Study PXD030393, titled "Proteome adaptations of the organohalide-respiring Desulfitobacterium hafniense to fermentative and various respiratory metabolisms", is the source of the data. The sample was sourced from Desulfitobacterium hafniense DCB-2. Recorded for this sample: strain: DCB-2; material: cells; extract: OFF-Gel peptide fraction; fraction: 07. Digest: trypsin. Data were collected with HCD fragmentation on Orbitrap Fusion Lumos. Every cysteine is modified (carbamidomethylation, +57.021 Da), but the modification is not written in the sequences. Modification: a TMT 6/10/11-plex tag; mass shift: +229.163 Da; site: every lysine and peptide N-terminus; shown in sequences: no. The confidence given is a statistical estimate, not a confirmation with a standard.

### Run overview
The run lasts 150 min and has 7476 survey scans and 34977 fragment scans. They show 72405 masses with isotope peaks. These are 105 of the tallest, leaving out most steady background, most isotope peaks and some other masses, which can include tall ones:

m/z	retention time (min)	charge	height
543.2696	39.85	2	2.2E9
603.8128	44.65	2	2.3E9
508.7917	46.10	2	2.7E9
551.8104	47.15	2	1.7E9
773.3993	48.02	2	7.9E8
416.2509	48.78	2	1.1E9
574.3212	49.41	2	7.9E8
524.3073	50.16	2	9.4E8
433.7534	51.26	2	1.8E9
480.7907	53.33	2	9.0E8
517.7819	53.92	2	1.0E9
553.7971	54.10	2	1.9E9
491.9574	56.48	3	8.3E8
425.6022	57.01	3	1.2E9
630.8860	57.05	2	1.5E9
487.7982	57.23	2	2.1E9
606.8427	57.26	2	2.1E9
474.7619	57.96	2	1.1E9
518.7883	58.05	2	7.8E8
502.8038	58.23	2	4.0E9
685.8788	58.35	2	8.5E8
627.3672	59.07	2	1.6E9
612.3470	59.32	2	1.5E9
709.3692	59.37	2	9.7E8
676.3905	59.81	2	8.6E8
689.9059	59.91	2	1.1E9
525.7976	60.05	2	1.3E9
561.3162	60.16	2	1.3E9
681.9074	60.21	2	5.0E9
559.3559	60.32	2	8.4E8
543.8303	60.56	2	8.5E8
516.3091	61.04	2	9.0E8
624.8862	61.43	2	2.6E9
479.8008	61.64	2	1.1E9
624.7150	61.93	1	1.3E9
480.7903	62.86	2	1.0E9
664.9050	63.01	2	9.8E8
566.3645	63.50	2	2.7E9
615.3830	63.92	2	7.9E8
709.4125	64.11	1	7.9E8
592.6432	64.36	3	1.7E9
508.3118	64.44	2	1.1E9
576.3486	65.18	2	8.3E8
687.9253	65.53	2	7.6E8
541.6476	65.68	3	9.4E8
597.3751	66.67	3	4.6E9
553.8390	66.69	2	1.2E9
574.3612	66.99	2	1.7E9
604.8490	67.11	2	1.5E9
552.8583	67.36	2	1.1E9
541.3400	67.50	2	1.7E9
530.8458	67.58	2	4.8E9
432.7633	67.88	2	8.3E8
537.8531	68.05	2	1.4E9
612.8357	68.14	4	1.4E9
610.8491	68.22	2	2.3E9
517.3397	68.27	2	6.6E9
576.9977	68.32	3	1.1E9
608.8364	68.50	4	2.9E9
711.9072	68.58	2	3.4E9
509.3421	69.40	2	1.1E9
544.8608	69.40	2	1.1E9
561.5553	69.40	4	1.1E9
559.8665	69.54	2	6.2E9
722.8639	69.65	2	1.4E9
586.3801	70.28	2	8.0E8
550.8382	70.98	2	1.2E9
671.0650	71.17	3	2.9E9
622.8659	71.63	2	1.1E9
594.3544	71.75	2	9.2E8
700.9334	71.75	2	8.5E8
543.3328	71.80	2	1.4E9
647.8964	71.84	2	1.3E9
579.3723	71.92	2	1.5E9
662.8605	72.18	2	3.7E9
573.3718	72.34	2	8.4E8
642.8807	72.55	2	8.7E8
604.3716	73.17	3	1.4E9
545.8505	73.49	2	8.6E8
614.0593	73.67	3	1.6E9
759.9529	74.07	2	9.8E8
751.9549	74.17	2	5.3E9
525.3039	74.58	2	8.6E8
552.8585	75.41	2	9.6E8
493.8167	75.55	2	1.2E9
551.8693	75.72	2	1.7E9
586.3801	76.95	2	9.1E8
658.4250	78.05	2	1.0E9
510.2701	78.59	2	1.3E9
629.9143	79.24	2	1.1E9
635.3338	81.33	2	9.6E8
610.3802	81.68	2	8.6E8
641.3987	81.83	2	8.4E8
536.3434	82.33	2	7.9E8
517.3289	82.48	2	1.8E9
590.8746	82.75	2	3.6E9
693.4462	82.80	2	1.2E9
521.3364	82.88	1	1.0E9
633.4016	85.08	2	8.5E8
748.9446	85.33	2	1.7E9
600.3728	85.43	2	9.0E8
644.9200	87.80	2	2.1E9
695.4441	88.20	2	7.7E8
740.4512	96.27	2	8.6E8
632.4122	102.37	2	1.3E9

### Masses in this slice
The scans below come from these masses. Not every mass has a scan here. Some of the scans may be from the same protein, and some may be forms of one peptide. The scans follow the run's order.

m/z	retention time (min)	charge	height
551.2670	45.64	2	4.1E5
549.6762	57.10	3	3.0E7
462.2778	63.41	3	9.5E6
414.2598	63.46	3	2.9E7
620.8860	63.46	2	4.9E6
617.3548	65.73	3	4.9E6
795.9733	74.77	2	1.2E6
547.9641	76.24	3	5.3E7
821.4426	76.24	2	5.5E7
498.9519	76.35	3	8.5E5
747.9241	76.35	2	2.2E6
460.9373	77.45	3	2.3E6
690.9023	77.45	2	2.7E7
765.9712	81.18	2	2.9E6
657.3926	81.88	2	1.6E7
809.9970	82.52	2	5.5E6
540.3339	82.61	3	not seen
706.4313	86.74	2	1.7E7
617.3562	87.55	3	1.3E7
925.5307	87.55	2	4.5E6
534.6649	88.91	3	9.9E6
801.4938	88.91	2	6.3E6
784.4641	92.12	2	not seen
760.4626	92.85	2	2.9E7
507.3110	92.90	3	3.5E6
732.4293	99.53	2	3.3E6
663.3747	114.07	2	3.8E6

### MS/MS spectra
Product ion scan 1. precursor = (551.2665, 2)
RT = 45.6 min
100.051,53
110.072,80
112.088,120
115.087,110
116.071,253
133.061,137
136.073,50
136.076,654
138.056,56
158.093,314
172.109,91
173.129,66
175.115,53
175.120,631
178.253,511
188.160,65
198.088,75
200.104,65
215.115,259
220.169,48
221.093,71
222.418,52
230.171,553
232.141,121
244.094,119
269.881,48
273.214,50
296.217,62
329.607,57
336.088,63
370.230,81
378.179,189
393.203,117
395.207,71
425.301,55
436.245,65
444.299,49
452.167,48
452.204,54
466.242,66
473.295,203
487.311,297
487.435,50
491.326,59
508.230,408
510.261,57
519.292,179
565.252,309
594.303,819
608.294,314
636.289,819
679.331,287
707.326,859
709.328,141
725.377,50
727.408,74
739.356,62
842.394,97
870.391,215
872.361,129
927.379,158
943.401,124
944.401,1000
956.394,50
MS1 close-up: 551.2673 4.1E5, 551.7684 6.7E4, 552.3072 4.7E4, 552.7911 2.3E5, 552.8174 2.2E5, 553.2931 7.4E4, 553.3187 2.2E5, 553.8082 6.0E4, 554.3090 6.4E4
Peak annotations: [(707.326, "b5"), (594.303, "y6"), (636.289, "b4"), (136.076, "immonium Y"), (175.120, "y1"), (230.171, "whole tag"), (508.230, "b2"), (158.093, "y1-NH3"), (608.294, "a4"), (565.252, "b3"), (679.331, "a5"), (215.115, "y2-NH3"), (870.391, "b6"), (378.179, "y3-NH3"), (709.328, "y7"), (232.141, "y2"), (112.088, "immonium R-NH3"), (244.094, "int. DGA"), (393.203, "b1"), (842.394, "a6"), (395.207, "y3"), (221.093, "int. YG"), (466.242, "y4"), (200.104, "int. GAA")]
Rank 1: M[Dioxidation]DGAAYGR - very likely, 90%
From: L-lactate permease (Dhaf_3390, B8G2Q8)

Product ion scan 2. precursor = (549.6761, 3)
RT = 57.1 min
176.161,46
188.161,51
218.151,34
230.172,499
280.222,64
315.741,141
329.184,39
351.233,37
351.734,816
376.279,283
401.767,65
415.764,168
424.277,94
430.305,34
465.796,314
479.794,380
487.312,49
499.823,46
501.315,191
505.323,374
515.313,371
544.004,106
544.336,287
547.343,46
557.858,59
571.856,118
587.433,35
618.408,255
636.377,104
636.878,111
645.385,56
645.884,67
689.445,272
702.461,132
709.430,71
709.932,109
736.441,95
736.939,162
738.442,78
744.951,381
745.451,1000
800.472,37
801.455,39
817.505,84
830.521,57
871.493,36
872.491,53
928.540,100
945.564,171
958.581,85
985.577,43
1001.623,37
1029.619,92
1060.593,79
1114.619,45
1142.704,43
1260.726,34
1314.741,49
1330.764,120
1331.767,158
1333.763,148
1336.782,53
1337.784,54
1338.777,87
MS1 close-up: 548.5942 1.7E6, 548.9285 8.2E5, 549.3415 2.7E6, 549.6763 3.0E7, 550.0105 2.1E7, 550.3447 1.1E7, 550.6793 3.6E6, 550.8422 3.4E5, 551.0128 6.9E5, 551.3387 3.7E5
Peak annotations: [(351.734, "b2 2+"), (230.172, "whole tag"), (479.794, "b4 2+"), (505.323, "y2"), (515.313, "b5 2+"), (376.279, "y1"), (689.445, "y4"), (618.408, "y3"), (945.564, "y6"), (415.764, "b3 2+"), (702.461, "b2"), (571.856, "b6 2+"), (636.878, "b7 2+ isotope"), (544.004, "parent-NH3 3+"), (636.377, "b7 2+"), (928.540, "y6-NH3"), (1029.619, "b5"), (958.581, "b4"), (817.505, "y5"), (1060.593, "y7"), (830.521, "b3"), (487.312, "y2-H2O"), (1142.704, "b6"), (1001.623, "a5"), (800.472, "y5-NH3"), (587.433, "b1")]
Rank 1: KDQQAIEK - near certain, 99%
From: Endonuclease MutS2 (mutS2, B8G0M9)

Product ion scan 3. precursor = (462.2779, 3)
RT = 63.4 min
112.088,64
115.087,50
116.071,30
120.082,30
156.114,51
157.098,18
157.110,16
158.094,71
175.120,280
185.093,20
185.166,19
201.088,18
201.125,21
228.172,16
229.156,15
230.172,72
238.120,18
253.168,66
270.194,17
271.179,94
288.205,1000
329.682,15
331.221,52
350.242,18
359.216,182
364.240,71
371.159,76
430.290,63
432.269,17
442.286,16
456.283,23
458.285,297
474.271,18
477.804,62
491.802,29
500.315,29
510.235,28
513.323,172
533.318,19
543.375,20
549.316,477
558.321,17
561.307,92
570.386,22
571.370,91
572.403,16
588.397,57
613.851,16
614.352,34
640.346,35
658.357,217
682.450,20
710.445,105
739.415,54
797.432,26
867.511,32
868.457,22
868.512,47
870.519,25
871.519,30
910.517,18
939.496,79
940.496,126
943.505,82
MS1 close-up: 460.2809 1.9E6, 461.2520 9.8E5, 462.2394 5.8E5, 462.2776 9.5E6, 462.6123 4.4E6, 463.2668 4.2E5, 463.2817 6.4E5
Peak annotations: [(288.205, "y2"), (549.316, "b8 2+"), (458.285, "b2"), (175.120, "y1"), (658.357, "y6"), (359.216, "b1"), (710.445, "b4-NH3"), (271.179, "y2-NH3"), (561.307, "y5"), (571.370, "b3"), (371.159, "int. PSAD"), (230.172, "whole tag"), (364.240, "b4 2+"), (158.094, "y1-NH3"), (112.088, "immonium R-NH3"), (430.290, "a2"), (331.221, "a1"), (640.346, "y6-H2O"), (491.802, "b7 2+"), (797.432, "y7-NH3"), (456.283, "b6 2+"), (185.093, "int. PS"), (543.375, "a3"), (474.271, "y4"), (157.098, "int. PS-CO"), (910.517, "y8-NH3"), (270.194, "y2-H2O"), (157.110, "y1-H2O"), (329.682, "y6 2+")]
Rank 1: EVIRPSADLR - near certain, 99%
From: Antitoxin (Dhaf_1690, B8FPS2)

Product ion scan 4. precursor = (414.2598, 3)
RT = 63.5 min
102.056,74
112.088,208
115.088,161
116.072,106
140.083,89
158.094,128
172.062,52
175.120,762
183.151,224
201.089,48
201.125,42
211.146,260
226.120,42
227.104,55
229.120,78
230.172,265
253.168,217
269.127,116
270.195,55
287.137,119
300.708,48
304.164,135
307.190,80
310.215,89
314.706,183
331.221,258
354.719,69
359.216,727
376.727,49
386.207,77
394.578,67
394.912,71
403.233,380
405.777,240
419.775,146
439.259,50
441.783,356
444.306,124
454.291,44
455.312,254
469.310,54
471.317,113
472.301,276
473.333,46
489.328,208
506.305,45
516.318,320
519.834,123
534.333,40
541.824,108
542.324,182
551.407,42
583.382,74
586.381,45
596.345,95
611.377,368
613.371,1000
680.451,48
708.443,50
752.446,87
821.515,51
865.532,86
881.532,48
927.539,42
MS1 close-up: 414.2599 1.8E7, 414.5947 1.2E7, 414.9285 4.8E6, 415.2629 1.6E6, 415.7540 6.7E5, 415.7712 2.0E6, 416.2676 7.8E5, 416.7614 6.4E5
Peak annotations: [(613.371, "y5"), (175.120, "y1"), (359.216, "b1"), (403.233, "y3"), (611.377, "b3-NH3"), (441.783, "y7 2+"), (516.318, "y4"), (472.301, "b2"), (230.172, "whole tag"), (211.146, "int. PL"), (331.221, "a1"), (183.151, "int. PL-CO"), (112.088, "immonium R-NH3"), (314.706, "b3 2+"), (419.775, "b5 2+"), (304.164, "y2"), (158.094, "y1-NH3"), (444.306, "a2"), (287.137, "y2-NH3"), (596.345, "y5-NH3"), (310.215, "int. PLV"), (752.446, "y6-NH3"), (865.532, "y7-NH3"), (307.190, "y5 2+"), (229.120, "int. VE"), (386.207, "y3-NH3"), (102.056, "immonium E"), (354.719, "b4-NH3 2+"), (270.195, "int. IR"), (469.310, "b6 2+"), (821.515, "b5-NH3"), (439.259, "int. PLVE"), (376.727, "y6-NH3 2+"), (454.291, "b2-H2O"), (201.125, "int. VE-CO")]
Rank 1: EIRPLVER - near certain, 99%
From: Endonuclease MutS2 (mutS2, B8G0M9)

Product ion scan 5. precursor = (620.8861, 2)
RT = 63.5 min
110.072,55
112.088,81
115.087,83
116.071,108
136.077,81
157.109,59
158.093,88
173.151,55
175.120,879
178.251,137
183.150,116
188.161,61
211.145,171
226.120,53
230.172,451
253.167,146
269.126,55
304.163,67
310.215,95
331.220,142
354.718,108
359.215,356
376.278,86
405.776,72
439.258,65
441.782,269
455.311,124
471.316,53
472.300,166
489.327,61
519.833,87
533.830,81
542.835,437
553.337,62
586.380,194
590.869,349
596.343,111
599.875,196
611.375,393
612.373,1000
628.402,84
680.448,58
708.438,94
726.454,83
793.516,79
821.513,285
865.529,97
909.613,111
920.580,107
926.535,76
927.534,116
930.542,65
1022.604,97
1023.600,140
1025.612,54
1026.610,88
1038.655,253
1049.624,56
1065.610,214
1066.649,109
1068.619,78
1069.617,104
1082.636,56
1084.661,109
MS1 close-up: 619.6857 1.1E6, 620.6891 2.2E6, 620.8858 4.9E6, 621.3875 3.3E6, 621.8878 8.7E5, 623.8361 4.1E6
Same neutral mass as scan 4, in a different charge state and at about the same time. The peaks in common include that scan's b1, b2, y1, y2 and y7 2+.
Peak annotations: [(612.373, "parent-NH3 2+"), (175.120, "y1"), (230.172, "whole tag"), (611.375, "b3-NH3"), (359.215, "b1"), (821.513, "b5-NH3"), (441.782, "y7 2+"), (1038.655, "a7"), (211.145, "int. PL"), (472.300, "b2"), (331.220, "a1"), (183.150, "int. PL-CO"), (596.343, "y5-NH3"), (1066.649, "b7"), (354.718, "b4-NH3 2+"), (920.580, "b6-NH3"), (865.529, "y7-NH3"), (310.215, "int. PLV"), (158.093, "y1-NH3"), (628.402, "b3"), (112.088, "immonium R-NH3"), (533.830, "b7 2+"), (304.163, "y2"), (439.258, "int. PLVE"), (157.109, "y1-H2O"), (1049.624, "b7-NH3")]
Rank 1: EIRPLVER - near certain, 98%
From: Endonuclease MutS2 (mutS2, B8G0M9)

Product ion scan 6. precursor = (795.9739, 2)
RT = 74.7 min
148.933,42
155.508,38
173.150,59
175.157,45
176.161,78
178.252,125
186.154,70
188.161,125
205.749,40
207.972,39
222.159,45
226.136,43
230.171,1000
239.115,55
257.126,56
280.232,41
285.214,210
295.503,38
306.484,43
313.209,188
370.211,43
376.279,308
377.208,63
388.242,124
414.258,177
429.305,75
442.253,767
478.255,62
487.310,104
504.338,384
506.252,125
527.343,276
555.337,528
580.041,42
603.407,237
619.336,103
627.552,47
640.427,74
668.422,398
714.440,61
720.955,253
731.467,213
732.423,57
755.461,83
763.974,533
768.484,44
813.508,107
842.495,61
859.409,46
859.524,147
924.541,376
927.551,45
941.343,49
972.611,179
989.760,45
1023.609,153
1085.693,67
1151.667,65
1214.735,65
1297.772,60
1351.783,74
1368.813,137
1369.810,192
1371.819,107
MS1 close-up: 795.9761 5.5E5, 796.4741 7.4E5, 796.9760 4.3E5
Peak annotations: [(230.171, "whole tag"), (442.253, "b2-CH4SO"), (763.974, "parent-CH4SO 2+"), (555.337, "b3-CH4SO"), (668.422, "b4-CH4SO"), (504.338, "y2"), (924.541, "b6-CH4SO"), (376.279, "y1"), (603.407, "y3"), (731.467, "y4"), (972.611, "y6"), (1023.609, "b7-CH4SO"), (859.524, "y5"), (506.252, "b2"), (487.310, "y2-NH3"), (619.336, "b3"), (1085.693, "y7"), (1151.667, "b8-CH4SO"), (1214.735, "y8"), (377.208, "b1"), (478.255, "a2"), (714.440, "y4-NH3"), (842.495, "y5-NH3"), (732.423, "b4"), (370.211, "int. IQQ")]
Rank 1: M[Oxidation]EIIQQVQK - near certain, 99%
From: Transcriptional regulator, AbrB family (Dhaf_0598, B8FV18)

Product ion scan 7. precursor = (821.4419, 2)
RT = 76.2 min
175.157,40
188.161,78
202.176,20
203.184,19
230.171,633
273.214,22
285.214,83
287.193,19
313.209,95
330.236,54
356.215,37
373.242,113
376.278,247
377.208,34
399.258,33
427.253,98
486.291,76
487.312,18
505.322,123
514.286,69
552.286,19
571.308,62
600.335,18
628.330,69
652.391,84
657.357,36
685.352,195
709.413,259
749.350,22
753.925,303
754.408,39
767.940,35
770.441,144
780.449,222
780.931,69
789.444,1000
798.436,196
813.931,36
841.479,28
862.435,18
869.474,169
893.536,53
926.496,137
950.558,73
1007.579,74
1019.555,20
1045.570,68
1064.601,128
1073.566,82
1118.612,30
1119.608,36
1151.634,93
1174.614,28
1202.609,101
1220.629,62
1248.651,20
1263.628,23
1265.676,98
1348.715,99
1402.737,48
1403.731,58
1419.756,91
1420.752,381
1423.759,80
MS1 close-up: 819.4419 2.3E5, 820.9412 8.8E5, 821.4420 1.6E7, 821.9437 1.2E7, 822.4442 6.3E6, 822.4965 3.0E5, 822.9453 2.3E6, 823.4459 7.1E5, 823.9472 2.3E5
Peak annotations: [(789.444, "parent-CH4SO 2+"), (230.171, "whole tag"), (709.413, "y4"), (376.278, "y1"), (780.449, "y5"), (798.436, "b7-CH4SO"), (685.352, "b6-CH4SO"), (869.474, "b8-CH4SO"), (926.496, "b9-CH4SO"), (1064.601, "y9"), (505.322, "y2"), (1202.609, "b11-CH4SO"), (1265.676, "y11"), (427.253, "b2-CH4SO"), (1151.634, "y10"), (652.391, "y3"), (1073.566, "b10-CH4SO"), (1007.579, "y8"), (950.558, "y7"), (514.286, "b3-CH4SO"), (628.330, "b5-CH4SO"), (571.308, "b4-CH4SO"), (893.536, "y6"), (377.208, "b1"), (749.350, "b6"), (1248.651, "y11-NH3"), (487.312, "y2-H2O"), (862.435, "b7")]
Rank 1: M[Oxidation]NSGGGLAGFEK - near certain, 99%
From: L-lactate permease (Dhaf_3390, B8G2Q8)

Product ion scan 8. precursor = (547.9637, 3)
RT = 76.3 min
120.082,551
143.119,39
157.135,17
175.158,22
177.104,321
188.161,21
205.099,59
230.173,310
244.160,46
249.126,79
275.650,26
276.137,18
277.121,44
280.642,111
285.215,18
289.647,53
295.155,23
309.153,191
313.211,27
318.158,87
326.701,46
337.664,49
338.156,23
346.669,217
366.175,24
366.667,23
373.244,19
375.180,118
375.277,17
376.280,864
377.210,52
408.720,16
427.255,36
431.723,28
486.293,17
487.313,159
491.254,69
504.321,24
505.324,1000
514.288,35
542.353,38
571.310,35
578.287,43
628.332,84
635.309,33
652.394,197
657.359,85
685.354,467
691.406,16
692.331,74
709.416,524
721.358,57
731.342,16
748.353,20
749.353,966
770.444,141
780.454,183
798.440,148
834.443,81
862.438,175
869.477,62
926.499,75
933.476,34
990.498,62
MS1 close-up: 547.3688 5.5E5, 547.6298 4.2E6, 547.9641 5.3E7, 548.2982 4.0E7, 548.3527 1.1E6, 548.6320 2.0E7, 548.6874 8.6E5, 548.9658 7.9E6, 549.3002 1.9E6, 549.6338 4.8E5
Same neutral mass as scan 7, at another charge and at about the same time. Shared peaks include scan 7's b1, b6, b7, y1, y2, y3, y4 and y5.
Peak annotations: [(505.324, "y2"), (749.353, "b6"), (376.280, "y1"), (120.082, "immonium F"), (709.416, "y4"), (685.354, "b6-CH4SO"), (177.104, "int. GF-CO"), (230.173, "whole tag"), (652.394, "y3"), (780.454, "y5"), (862.438, "b7"), (487.313, "y2-H2O"), (798.440, "b7-CH4SO"), (628.332, "b5-CH4SO"), (834.443, "a7"), (249.126, "int. FE-CO"), (926.499, "b9-CH4SO"), (692.331, "b5"), (491.254, "b2"), (869.477, "b8-CH4SO"), (990.498, "b9"), (205.099, "int. GF"), (721.358, "a6"), (377.210, "b1"), (244.160, "y2-H2O 2+"), (326.701, "y3 2+"), (277.121, "int. FE"), (578.287, "b3"), (427.255, "b2-CH4SO"), (571.310, "b4-CH4SO"), (514.288, "b3-CH4SO"), (933.476, "b8"), (635.309, "b4"), (276.137, "int. AGF"), (731.342, "b6-H2O"), (691.406, "y4-H2O")]
Rank 1: M[Oxidation]NSGGGLAGFEK - near certain, 99%
From: L-lactate permease (Dhaf_3390, B8G2Q8)

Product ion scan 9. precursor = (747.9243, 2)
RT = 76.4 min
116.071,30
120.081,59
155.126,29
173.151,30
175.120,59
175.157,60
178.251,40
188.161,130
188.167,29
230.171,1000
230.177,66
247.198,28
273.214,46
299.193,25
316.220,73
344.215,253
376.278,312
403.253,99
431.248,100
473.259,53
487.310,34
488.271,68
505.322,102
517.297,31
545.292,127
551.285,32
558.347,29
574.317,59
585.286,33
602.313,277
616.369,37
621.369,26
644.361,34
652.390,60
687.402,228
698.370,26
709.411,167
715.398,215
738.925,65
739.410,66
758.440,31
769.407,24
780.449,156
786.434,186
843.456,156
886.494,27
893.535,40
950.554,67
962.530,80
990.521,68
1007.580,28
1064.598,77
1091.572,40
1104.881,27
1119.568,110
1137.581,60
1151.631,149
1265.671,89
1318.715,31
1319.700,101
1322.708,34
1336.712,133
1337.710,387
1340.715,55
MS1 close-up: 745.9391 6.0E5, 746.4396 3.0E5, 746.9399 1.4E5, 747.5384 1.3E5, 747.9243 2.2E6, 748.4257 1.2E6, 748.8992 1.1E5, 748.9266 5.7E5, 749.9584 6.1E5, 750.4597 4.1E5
Compared with scan 7, the neutral mass is about 147.04 Da lighter. Shared peaks include scan 7's y3, y4, y5, y6, y7, y8, y9 and y10. Shifted by that mass: scan 7's b6 to 602.313 (b5 here), b7 to 715.398 (b6 here).
Peak annotations: [(230.171, "whole tag"), (376.278, "y1"), (602.313, "b5"), (344.215, "b1"), (687.402, "a6"), (715.398, "b6"), (786.434, "b7"), (709.411, "y4"), (780.449, "y5"), (843.456, "b8"), (1151.631, "y10"), (545.292, "b4"), (1119.568, "b10"), (505.322, "y2"), (431.248, "b2"), (403.253, "a2"), (962.530, "a9"), (1064.598, "y9"), (316.220, "a1"), (990.521, "b9"), (488.271, "b3"), (950.554, "y7"), (739.410, "parent-NH3 2+"), (738.925, "parent-H2O 2+"), (652.390, "y3"), (574.317, "a5"), (120.081, "immonium F"), (893.535, "y6"), (1091.572, "a10"), (487.310, "y2-H2O"), (585.286, "b5-NH3"), (517.297, "a4"), (758.440, "a7"), (1007.580, "y8"), (698.370, "b6-NH3"), (769.407, "b7-NH3")]
Rank 1: NSGGGLAGFEK - near certain, 99%
From: L-lactate permease (Dhaf_3390, B8G2Q8)

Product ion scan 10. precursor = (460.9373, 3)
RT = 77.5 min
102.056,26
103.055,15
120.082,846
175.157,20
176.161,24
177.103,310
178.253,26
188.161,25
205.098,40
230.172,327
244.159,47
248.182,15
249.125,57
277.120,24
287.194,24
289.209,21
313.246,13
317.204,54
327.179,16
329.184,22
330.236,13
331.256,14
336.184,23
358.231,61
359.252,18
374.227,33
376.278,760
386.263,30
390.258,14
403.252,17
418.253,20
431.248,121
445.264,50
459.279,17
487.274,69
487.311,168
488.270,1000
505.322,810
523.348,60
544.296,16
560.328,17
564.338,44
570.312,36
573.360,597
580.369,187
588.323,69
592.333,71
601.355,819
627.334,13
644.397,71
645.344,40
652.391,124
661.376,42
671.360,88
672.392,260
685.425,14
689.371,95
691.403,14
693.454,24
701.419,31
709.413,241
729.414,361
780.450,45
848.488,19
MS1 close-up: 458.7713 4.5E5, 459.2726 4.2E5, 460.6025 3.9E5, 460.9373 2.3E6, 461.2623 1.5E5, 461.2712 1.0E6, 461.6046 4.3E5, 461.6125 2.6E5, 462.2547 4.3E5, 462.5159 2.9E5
Compared with scan 9, the neutral mass is about 114.04 Da lighter. The peaks in common include scan 9's y1, y2, y3, y4 and y5. Shifted by that mass: that scan's b2 to 317.204 (b1 here), b3 to 374.227 (b2 here), b4 to 431.248 (b3 here), b5 to 488.270 (b4 here), b6 to 601.355 (b5 here).
Peak annotations: [(488.270, "b4"), (120.082, "immonium F"), (601.355, "b5"), (505.322, "y2"), (376.278, "y1"), (573.360, "a5"), (729.414, "b7"), (230.172, "whole tag"), (177.103, "int. GF-CO"), (672.392, "b6"), (709.413, "y4"), (487.311, "y2-H2O"), (652.391, "y3"), (431.248, "b3"), (644.397, "a6"), (249.125, "int. FE-CO"), (317.204, "b1"), (244.159, "y2-H2O 2+"), (780.450, "y5"), (205.098, "int. GF"), (374.227, "b2"), (701.419, "a7"), (102.056, "immonium E"), (277.120, "int. FE"), (289.209, "a1"), (359.252, "y1-NH3"), (403.252, "a3"), (691.403, "y4-H2O")]
Rank 1: SGGGLAGFEK - near certain, 99%
From: L-lactate permease (Dhaf_3390, B8G2Q8)

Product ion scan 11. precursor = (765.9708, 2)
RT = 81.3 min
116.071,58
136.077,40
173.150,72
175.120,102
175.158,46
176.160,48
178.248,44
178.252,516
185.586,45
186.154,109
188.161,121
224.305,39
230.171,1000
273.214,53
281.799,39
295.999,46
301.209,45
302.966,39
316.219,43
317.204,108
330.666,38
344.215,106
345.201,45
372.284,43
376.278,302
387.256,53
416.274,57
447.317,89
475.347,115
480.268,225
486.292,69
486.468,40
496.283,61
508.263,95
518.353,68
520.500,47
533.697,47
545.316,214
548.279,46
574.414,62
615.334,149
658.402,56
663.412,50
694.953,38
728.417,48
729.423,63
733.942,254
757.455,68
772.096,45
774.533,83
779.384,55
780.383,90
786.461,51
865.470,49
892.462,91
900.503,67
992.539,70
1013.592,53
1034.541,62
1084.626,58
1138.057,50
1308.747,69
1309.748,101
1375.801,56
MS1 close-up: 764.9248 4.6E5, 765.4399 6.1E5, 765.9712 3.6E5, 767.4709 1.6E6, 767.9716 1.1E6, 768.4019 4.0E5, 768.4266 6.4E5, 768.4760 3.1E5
Peak annotations: [(230.171, "whole tag"), (376.278, "y1"), (545.316, "b3"), (317.204, "b1"), (447.317, "y2"), (518.353, "y3"), (757.455, "parent-NH3 2+"), (900.503, "b6"), (1084.626, "b8"), (416.274, "b2"), (658.402, "b4"), (1013.592, "b7"), (786.461, "b5")]
Rank 1: SVEIQNIAAK - near certain, 99%
From: L-lactate permease (Dhaf_3390, B8G2Q8)

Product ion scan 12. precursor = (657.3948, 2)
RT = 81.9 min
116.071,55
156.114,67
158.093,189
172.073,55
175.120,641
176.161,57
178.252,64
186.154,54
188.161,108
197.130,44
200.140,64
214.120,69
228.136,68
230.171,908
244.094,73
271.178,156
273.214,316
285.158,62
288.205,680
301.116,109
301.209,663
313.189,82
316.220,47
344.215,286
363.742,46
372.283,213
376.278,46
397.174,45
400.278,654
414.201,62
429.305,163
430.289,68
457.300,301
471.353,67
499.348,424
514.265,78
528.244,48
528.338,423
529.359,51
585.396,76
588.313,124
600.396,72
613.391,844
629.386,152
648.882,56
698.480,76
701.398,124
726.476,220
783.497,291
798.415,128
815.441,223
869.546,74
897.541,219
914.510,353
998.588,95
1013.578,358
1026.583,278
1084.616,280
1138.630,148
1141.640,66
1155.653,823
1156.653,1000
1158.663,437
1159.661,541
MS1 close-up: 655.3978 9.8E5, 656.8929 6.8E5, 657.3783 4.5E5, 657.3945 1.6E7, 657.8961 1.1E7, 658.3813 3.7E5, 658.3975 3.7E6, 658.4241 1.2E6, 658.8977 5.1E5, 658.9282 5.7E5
Peak annotations: [(230.171, "whole tag"), (613.391, "b4"), (288.205, "y2"), (301.209, "b1"), (400.278, "b2"), (175.120, "y1"), (499.348, "b3"), (1013.578, "y9"), (914.510, "y8"), (273.214, "a1"), (783.497, "b6"), (1026.583, "b8"), (815.441, "y7"), (726.476, "b5"), (897.541, "b7"), (372.283, "a2"), (158.093, "y1-NH3"), (271.178, "y2-NH3"), (798.415, "y7-NH3"), (701.398, "y6"), (588.313, "y5"), (301.116, "int. GNE"), (998.588, "a8"), (313.189, "int. VVN"), (514.265, "y4-NH3"), (585.396, "a4"), (698.480, "a5"), (869.546, "a7"), (244.094, "int. NE"), (214.120, "int. VN"), (228.136, "int. NL"), (471.353, "a3"), (200.140, "int. NL-CO"), (285.158, "int. NLG"), (414.201, "int. LGNE"), (648.882, "parent-NH3 2+"), (172.073, "int. GN")]
Rank 1: AVVNLGNELR - near certain, 99%
From: Endonuclease MutS2 (mutS2, B8G0M9)

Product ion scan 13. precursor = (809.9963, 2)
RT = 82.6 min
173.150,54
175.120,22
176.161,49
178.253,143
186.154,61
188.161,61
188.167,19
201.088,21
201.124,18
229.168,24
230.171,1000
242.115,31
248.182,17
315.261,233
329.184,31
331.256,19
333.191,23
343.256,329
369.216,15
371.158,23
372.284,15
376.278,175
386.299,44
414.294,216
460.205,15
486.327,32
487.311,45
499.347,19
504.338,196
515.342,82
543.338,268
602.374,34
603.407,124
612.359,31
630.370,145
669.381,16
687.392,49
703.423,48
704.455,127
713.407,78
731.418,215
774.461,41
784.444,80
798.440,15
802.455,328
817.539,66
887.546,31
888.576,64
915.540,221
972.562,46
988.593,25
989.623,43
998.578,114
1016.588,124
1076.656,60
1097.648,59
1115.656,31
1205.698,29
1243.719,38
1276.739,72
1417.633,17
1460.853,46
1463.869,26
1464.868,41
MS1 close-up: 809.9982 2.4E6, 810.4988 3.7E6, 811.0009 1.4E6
Peak annotations: [(230.171, "whole tag"), (343.256, "b1"), (802.455, "b6"), (543.338, "b3"), (315.261, "a1"), (915.540, "b7"), (414.294, "b2"), (731.418, "b5"), (504.338, "y2"), (376.278, "y1"), (630.370, "b4"), (704.455, "y4"), (603.407, "y3"), (1016.588, "b8"), (998.578, "b8-H2O"), (515.342, "a3"), (784.444, "b6-H2O"), (713.407, "b5-H2O"), (1276.739, "y10"), (817.539, "y5"), (888.576, "y6"), (1076.656, "y8"), (1097.648, "b9-H2O"), (703.423, "a5"), (487.311, "y2-NH3"), (386.299, "a2"), (989.623, "y7"), (774.461, "a6"), (1243.719, "b10"), (602.374, "a4"), (486.327, "y2-H2O"), (1115.656, "b9"), (612.359, "b4-H2O"), (329.184, "int. TVQ"), (887.546, "a7"), (1205.698, "y9"), (988.593, "a8"), (201.088, "int. AE"), (201.124, "int. TV")]
Rank 1: LAESTALTVQK - near certain, 99%
From: Methyl-accepting chemotaxis sensory transducer with Cache sensor (Dhaf_3478, B8FQ35)

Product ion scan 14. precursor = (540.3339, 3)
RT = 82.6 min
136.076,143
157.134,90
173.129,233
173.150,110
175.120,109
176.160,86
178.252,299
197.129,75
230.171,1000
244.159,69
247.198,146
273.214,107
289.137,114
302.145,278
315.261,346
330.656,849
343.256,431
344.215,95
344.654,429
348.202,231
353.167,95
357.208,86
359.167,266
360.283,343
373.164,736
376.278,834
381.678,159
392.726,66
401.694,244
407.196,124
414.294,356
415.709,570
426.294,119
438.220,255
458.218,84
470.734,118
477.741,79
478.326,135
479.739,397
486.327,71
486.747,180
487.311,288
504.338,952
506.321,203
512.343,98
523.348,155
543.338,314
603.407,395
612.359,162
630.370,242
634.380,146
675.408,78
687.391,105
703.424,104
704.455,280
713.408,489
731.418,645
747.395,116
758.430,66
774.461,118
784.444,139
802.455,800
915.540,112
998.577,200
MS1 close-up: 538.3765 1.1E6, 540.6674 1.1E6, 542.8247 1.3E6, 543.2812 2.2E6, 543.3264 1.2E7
Same neutral mass as scan 13, at another charge and at about the same time. Recurring here: scan 13's b4, b5, b6, b7, y1, y2, y3 and y4.
Peak annotations: [(230.171, "whole tag"), (504.338, "y2"), (376.278, "y1"), (802.455, "b6"), (731.418, "b5"), (713.408, "b5-H2O"), (343.256, "b1"), (603.407, "y3"), (414.294, "b2"), (315.261, "a1"), (543.338, "b3"), (487.311, "y2-NH3"), (704.455, "y4"), (630.370, "b4"), (998.577, "b8-H2O"), (612.359, "b4-H2O"), (784.444, "b6-H2O"), (774.461, "a6"), (915.540, "b7"), (703.424, "a5"), (344.215, "y4-NH3 2+"), (486.327, "y2-H2O"), (244.159, "y2-NH3 2+")]
Rank 1: LAESTALTVQK - near certain, 99%
From: Methyl-accepting chemotaxis sensory transducer with Cache sensor (Dhaf_3478, B8FQ35)

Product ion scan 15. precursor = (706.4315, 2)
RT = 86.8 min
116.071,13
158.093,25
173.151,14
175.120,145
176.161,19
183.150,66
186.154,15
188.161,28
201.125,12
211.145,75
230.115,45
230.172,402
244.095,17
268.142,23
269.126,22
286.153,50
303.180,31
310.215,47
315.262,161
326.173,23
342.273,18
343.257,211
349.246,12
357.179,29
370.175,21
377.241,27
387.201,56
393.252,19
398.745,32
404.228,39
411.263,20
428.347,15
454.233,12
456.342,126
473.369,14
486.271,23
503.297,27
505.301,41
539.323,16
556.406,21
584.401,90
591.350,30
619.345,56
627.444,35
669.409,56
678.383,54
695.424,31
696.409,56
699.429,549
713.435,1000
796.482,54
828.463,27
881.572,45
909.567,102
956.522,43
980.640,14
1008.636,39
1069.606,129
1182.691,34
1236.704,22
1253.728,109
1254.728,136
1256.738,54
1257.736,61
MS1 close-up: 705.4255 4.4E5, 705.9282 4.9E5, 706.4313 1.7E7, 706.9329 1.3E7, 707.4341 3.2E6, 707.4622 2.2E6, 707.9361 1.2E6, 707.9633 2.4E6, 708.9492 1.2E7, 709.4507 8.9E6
Peak annotations: [(713.435, "y6"), (699.429, "b4"), (230.172, "whole tag"), (343.257, "b1"), (315.262, "a1"), (175.120, "y1"), (1069.606, "y9"), (456.342, "b2"), (909.567, "b6"), (584.401, "b3"), (211.145, "int. PI"), (183.150, "int. PI-CO"), (387.201, "y3-NH3"), (696.409, "y6-NH3"), (796.482, "b5"), (286.153, "y2-NH3"), (310.215, "int. PIV"), (881.572, "a6"), (230.115, "int. TQ"), (956.522, "y8"), (404.228, "y3"), (1008.636, "b7"), (303.180, "y2"), (695.424, "y6-H2O"), (357.179, "int. LQD"), (503.297, "y4"), (828.463, "y7"), (158.093, "y1-NH3"), (486.271, "y4-NH3"), (326.173, "int. DPI"), (556.406, "a3"), (411.263, "int. PIVT"), (244.095, "int. QD"), (539.323, "int. PIVTQ"), (428.347, "a2"), (980.640, "a7"), (454.233, "int. LQDP"), (201.125, "int. VT")]
Rank 1: ILQDPIVTQR - near certain, 99%
From: Endonuclease MutS2 (mutS2, B8G0M9)

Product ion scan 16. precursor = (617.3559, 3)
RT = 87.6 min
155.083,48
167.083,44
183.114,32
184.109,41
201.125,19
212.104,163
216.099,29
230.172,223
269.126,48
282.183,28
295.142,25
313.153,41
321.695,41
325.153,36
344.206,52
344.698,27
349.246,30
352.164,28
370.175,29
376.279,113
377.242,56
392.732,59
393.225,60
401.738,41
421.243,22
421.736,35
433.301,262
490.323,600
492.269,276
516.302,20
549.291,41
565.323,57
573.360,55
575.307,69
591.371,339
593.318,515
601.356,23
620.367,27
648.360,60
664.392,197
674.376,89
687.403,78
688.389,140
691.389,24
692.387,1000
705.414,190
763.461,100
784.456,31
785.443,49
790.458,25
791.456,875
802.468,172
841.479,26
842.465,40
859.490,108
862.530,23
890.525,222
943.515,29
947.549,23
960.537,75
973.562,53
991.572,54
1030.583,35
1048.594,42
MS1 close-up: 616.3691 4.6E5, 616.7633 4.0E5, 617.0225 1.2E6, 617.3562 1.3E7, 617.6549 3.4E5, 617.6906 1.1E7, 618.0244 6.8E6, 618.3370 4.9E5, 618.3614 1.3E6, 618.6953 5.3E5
Peak annotations: [(692.387, "b4"), (791.456, "b5"), (490.323, "y3"), (593.318, "b3"), (591.371, "y4"), (492.269, "b2"), (433.301, "y2"), (230.172, "whole tag"), (890.525, "b6"), (664.392, "a4"), (705.414, "y5"), (802.468, "y6"), (212.104, "int. PN"), (688.389, "y5-NH3"), (376.279, "y1"), (859.490, "y7"), (763.461, "a5"), (674.376, "b4-H2O"), (687.403, "y5-H2O"), (960.537, "y8"), (575.307, "b3-H2O"), (393.225, "y6-NH3 2+"), (392.732, "y6-H2O 2+"), (565.323, "a3"), (377.242, "b1"), (573.360, "y4-H2O"), (991.572, "b7"), (973.562, "b7-H2O"), (344.206, "y5-H2O 2+"), (785.443, "y6-NH3"), (155.083, "int. GP"), (269.126, "int. GPN"), (1048.594, "b8"), (184.109, "int. PN-CO"), (313.153, "int. PNT"), (401.738, "y6 2+"), (842.465, "y7-NH3"), (1030.583, "b8-H2O"), (421.736, "y7-NH3 2+"), (183.114, "int. TV-H2O"), (784.456, "y6-H2O"), (349.246, "a1"), (943.515, "y8-NH3"), (370.175, "int. TGPN"), (216.099, "int. NT"), (620.367, "y11-H2O 2+"), (344.698, "y5-NH3 2+"), (841.479, "y7-H2O"), (295.142, "int. PNT-H2O"), (862.530, "a6"), (421.243, "y7-H2O 2+"), (201.125, "int. TV")]
Rank 1: FDTVVVTGPNTGGK - near certain, 99%
From: Endonuclease MutS2 (mutS2, B8G0M9)

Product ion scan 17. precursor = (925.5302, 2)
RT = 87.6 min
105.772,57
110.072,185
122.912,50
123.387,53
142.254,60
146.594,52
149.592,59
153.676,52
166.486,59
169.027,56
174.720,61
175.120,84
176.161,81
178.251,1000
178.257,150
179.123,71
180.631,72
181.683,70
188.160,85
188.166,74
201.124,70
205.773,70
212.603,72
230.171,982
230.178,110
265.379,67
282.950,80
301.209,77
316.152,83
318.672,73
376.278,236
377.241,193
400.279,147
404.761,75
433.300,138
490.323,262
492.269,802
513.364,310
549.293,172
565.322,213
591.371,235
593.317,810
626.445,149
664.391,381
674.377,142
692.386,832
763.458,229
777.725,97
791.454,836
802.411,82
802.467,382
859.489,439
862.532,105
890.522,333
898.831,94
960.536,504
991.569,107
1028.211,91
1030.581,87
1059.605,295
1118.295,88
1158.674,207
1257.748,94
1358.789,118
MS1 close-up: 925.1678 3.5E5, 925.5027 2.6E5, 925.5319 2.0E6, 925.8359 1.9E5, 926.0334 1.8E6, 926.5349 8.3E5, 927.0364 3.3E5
Same neutral mass as scan 16, in a different charge state and at about the same time. Shared peaks include scan 16's b7, y1, y2, y3, y4, y6, y7 and y8.
Peak annotations: [(230.171, "whole tag"), (791.454, "b5"), (692.386, "b4"), (593.317, "b3"), (492.269, "b2"), (960.536, "y8"), (859.489, "y7"), (802.467, "y6"), (664.391, "a4"), (890.522, "b6"), (1059.605, "y9"), (490.323, "y3"), (376.278, "y1"), (591.371, "y4"), (763.458, "a5"), (565.322, "a3"), (1158.674, "y10"), (377.241, "b1"), (674.377, "b4-H2O"), (433.300, "y2"), (1358.789, "y12"), (991.569, "b7"), (862.532, "a6"), (1257.748, "y11"), (1030.581, "b8-H2O"), (316.152, "int. DTV"), (201.124, "int. TV")]
Rank 1: FDTVVVTGPNTGGK - near certain, 99%
From: Endonuclease MutS2 (mutS2, B8G0M9)

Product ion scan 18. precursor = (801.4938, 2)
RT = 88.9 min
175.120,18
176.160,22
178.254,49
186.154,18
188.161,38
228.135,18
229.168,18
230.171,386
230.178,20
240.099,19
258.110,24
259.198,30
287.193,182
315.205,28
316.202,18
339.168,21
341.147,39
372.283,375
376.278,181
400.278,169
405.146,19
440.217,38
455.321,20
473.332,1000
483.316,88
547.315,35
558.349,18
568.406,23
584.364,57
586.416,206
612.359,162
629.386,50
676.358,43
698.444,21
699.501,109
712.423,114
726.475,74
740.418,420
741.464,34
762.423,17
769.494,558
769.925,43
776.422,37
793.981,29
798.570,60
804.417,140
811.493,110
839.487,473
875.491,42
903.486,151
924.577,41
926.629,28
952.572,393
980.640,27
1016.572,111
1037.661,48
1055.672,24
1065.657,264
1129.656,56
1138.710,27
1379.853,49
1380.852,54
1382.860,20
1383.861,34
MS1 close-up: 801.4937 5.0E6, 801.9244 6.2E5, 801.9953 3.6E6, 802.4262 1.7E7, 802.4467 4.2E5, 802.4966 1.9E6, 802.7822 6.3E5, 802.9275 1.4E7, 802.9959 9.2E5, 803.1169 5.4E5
Peak annotations: [(473.332, "y2"), (769.494, "parent-CH4SO 2+"), (839.487, "b6-CH4SO"), (740.418, "b5-CH4SO"), (952.572, "b7-CH4SO"), (230.171, "whole tag"), (372.283, "a2"), (1065.657, "b8-CH4SO"), (586.416, "y3"), (287.193, "b1"), (376.278, "y1"), (400.278, "b2"), (612.359, "b4-CH4SO"), (903.486, "b6"), (804.417, "b5"), (1016.572, "b7"), (699.501, "y4"), (483.316, "b3-CH4SO"), (798.570, "y5"), (1129.656, "b8"), (1037.661, "y7-H2O"), (676.358, "b4"), (875.491, "a6"), (776.422, "a5"), (547.315, "b3"), (259.198, "a1"), (926.629, "y6"), (1138.710, "y8-CH4SO"), (1055.672, "y7"), (258.110, "int. EQ"), (568.406, "y3-H2O"), (455.321, "y2-H2O"), (405.146, "int. M[Oxidation]EQ"), (240.099, "int. EQ-H2O"), (228.135, "int. QV")]
Rank 1: GIM[Oxidation]EQVILPK - near certain, 99%
From: Endonuclease MutS2 (mutS2, B8G0M9)

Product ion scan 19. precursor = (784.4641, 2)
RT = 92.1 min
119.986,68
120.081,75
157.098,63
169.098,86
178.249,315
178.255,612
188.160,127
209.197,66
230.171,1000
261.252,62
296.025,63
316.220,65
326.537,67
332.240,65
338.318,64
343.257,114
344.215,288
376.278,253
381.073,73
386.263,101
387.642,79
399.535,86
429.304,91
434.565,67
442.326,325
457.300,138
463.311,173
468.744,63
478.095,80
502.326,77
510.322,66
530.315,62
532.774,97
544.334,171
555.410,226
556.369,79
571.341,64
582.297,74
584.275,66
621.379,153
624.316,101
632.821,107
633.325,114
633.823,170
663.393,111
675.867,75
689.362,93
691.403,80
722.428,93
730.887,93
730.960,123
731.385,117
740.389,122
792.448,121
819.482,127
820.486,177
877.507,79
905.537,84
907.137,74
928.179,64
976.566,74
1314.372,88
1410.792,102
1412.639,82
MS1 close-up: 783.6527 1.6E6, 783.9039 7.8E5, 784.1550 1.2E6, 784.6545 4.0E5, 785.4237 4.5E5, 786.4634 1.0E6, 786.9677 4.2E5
Peak annotations: [(230.171, "whole tag"), (344.215, "b1"), (376.278, "y1"), (463.311, "y2"), (544.334, "b3"), (457.300, "b2"), (792.448, "b5"), (663.393, "y4"), (429.304, "a2"), (905.537, "b6"), (691.403, "b4"), (120.081, "immonium F"), (976.566, "b7"), (316.220, "a1")]
Rank 1: NISFTLAESK - near certain, 99%
From: ABC transporter related (Dhaf_4732, B8FYX5)

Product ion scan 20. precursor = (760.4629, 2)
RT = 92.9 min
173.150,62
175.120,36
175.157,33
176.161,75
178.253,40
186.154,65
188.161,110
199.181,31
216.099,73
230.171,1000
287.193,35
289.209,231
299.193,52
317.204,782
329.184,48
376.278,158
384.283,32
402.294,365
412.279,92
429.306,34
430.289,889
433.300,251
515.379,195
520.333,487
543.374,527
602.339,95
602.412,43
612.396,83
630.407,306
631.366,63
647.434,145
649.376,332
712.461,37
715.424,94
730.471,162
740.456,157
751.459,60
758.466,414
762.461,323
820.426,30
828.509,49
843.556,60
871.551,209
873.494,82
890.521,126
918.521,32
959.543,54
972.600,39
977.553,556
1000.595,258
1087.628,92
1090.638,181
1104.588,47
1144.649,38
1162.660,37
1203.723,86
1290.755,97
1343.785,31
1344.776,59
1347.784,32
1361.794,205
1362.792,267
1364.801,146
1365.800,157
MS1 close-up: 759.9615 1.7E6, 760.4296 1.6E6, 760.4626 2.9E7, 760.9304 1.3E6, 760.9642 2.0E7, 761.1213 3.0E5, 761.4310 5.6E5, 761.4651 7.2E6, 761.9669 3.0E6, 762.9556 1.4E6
Peak annotations: [(230.171, "whole tag"), (430.289, "b2"), (317.204, "b1"), (977.553, "y7"), (543.374, "b3"), (520.333, "y3"), (758.466, "b5"), (402.294, "a2"), (649.376, "y4"), (762.461, "y5"), (630.407, "b4"), (1000.595, "b7"), (433.300, "y2"), (289.209, "a1"), (871.551, "b6"), (515.379, "a3"), (1090.638, "y8"), (730.471, "a5"), (376.278, "y1"), (740.456, "b5-H2O"), (890.521, "y6"), (412.279, "b2-H2O"), (1087.628, "b8"), (1203.723, "y9"), (612.396, "b4-H2O"), (873.494, "y6-NH3"), (216.099, "int. SQ"), (631.366, "y4-H2O"), (843.556, "a6"), (751.459, "parent-H2O 2+"), (959.543, "y7-H2O"), (329.184, "int. ISQ"), (602.412, "a4"), (972.600, "a7"), (1144.649, "b9")]
Rank 1: SLISQLESGK - near certain, 99%
From: Transcriptional regulator, XRE family (Dhaf_4441, B8FVP4)
Probably co-isolated: SVGELLQNQFR, charge 2, m/z 760.43; its peaks: y1 175.120, b4 602.339, b5 715.424, b6 828.509, y7 918.521, y9 1104.588

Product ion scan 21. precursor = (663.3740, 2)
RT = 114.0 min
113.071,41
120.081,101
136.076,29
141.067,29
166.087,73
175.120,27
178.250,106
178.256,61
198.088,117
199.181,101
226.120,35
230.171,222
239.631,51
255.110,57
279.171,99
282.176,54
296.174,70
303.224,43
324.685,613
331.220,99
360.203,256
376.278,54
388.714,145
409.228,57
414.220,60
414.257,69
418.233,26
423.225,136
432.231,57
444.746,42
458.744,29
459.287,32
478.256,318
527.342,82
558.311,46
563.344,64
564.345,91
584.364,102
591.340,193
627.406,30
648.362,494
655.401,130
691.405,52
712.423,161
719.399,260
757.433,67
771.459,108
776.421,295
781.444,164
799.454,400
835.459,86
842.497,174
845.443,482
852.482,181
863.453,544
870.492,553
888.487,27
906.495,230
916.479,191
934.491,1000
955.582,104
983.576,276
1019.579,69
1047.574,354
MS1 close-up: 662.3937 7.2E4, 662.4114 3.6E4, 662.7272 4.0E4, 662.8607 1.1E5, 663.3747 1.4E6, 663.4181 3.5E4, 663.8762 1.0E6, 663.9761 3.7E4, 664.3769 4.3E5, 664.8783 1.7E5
Peak annotations: [(934.491, "b8"), (870.492, "b8-CH4SO"), (863.453, "b7"), (648.362, "b4"), (845.443, "b7-H2O"), (799.454, "b7-CH4SO"), (1047.574, "b9"), (478.256, "b2"), (776.421, "b6"), (983.576, "b9-CH4SO"), (719.399, "b5"), (906.495, "a8"), (230.171, "whole tag"), (591.340, "b3"), (916.479, "b8-H2O"), (712.423, "b6-CH4SO"), (655.401, "b5-CH4SO"), (584.364, "b4-CH4SO"), (120.081, "immonium F"), (331.220, "b1"), (279.171, "y2"), (835.459, "a7"), (527.342, "b3-CH4SO"), (166.087, "y1"), (414.257, "b2-CH4SO"), (1019.579, "a9"), (563.344, "a3"), (691.405, "a5"), (303.224, "a1")]
Rank 1: TM[Oxidation]LGAGSALIF - near certain, 99%
From: L-lactate permease (Dhaf_3390, B8G2Q8)

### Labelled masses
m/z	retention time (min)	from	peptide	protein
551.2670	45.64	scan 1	M[Dioxidation]DGAAYGR	L-lactate permease (B8G2Q8)
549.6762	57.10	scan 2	KDQQAIEK	mutS2
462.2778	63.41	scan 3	EVIRPSADLR	Antitoxin (B8FPS2)
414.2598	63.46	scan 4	EIRPLVER	mutS2
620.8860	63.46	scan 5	EIRPLVER	mutS2
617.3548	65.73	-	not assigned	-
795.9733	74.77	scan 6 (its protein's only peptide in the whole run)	M[Oxidation]EIIQQVQK	Transcriptional regulator, AbrB family (B8FV18) (rests on one peptide)
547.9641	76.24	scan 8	M[Oxidation]NSGGGLAGFEK	L-lactate permease (B8G2Q8)
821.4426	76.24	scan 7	M[Oxidation]NSGGGLAGFEK	L-lactate permease (B8G2Q8)
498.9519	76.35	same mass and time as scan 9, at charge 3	NSGGGLAGFEK	L-lactate permease (B8G2Q8)
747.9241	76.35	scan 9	NSGGGLAGFEK	L-lactate permease (B8G2Q8)
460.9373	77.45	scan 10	SGGGLAGFEK	L-lactate permease (B8G2Q8)
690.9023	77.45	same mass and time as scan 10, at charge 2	SGGGLAGFEK	L-lactate permease (B8G2Q8)
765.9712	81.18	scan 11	SVEIQNIAAK	L-lactate permease (B8G2Q8)
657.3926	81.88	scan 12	AVVNLGNELR	mutS2
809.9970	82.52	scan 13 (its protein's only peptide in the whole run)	LAESTALTVQK	Methyl-accepting chemotaxis sensory transducer with Cache sensor (B8FQ35) (rests on one peptide)
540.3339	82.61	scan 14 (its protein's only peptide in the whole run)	LAESTALTVQK	Methyl-accepting chemotaxis sensory transducer with Cache sensor (B8FQ35) (rests on one peptide)
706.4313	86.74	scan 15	ILQDPIVTQR	mutS2
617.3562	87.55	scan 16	FDTVVVTGPNTGGK	mutS2
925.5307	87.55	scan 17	FDTVVVTGPNTGGK	mutS2
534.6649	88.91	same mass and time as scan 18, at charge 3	GIM[Oxidation]EQVILPK	mutS2
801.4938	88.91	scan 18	GIM[Oxidation]EQVILPK	mutS2
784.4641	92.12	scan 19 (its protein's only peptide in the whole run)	NISFTLAESK	ABC transporter related (B8FYX5) (rests on one peptide)
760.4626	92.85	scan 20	SLISQLESGK	Transcriptional regulator, XRE family (B8FVP4)
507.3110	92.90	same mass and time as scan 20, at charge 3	SLISQLESGK	Transcriptional regulator, XRE family (B8FVP4)
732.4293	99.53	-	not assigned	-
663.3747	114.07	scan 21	TM[Oxidation]LGAGSALIF	L-lactate permease (B8G2Q8)

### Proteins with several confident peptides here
- Scans 1, 7, 8, 9, 10, 11 and 21: 6 peptides of L-lactate permease (Dhaf_3390, B8G2Q8). These scans cover residues 307-316, 391-398, 406-416 and 425-436 of its 601 residues.
- Scans 2, 4, 5, 12, 15, 16, 17 and 18: 6 peptides of Endonuclease MutS2 (mutS2, B8G0M9). These scans cover residues 72-79, 120-129, 183-192, 228-237, 326-339 and 601-608 of its 789 residues.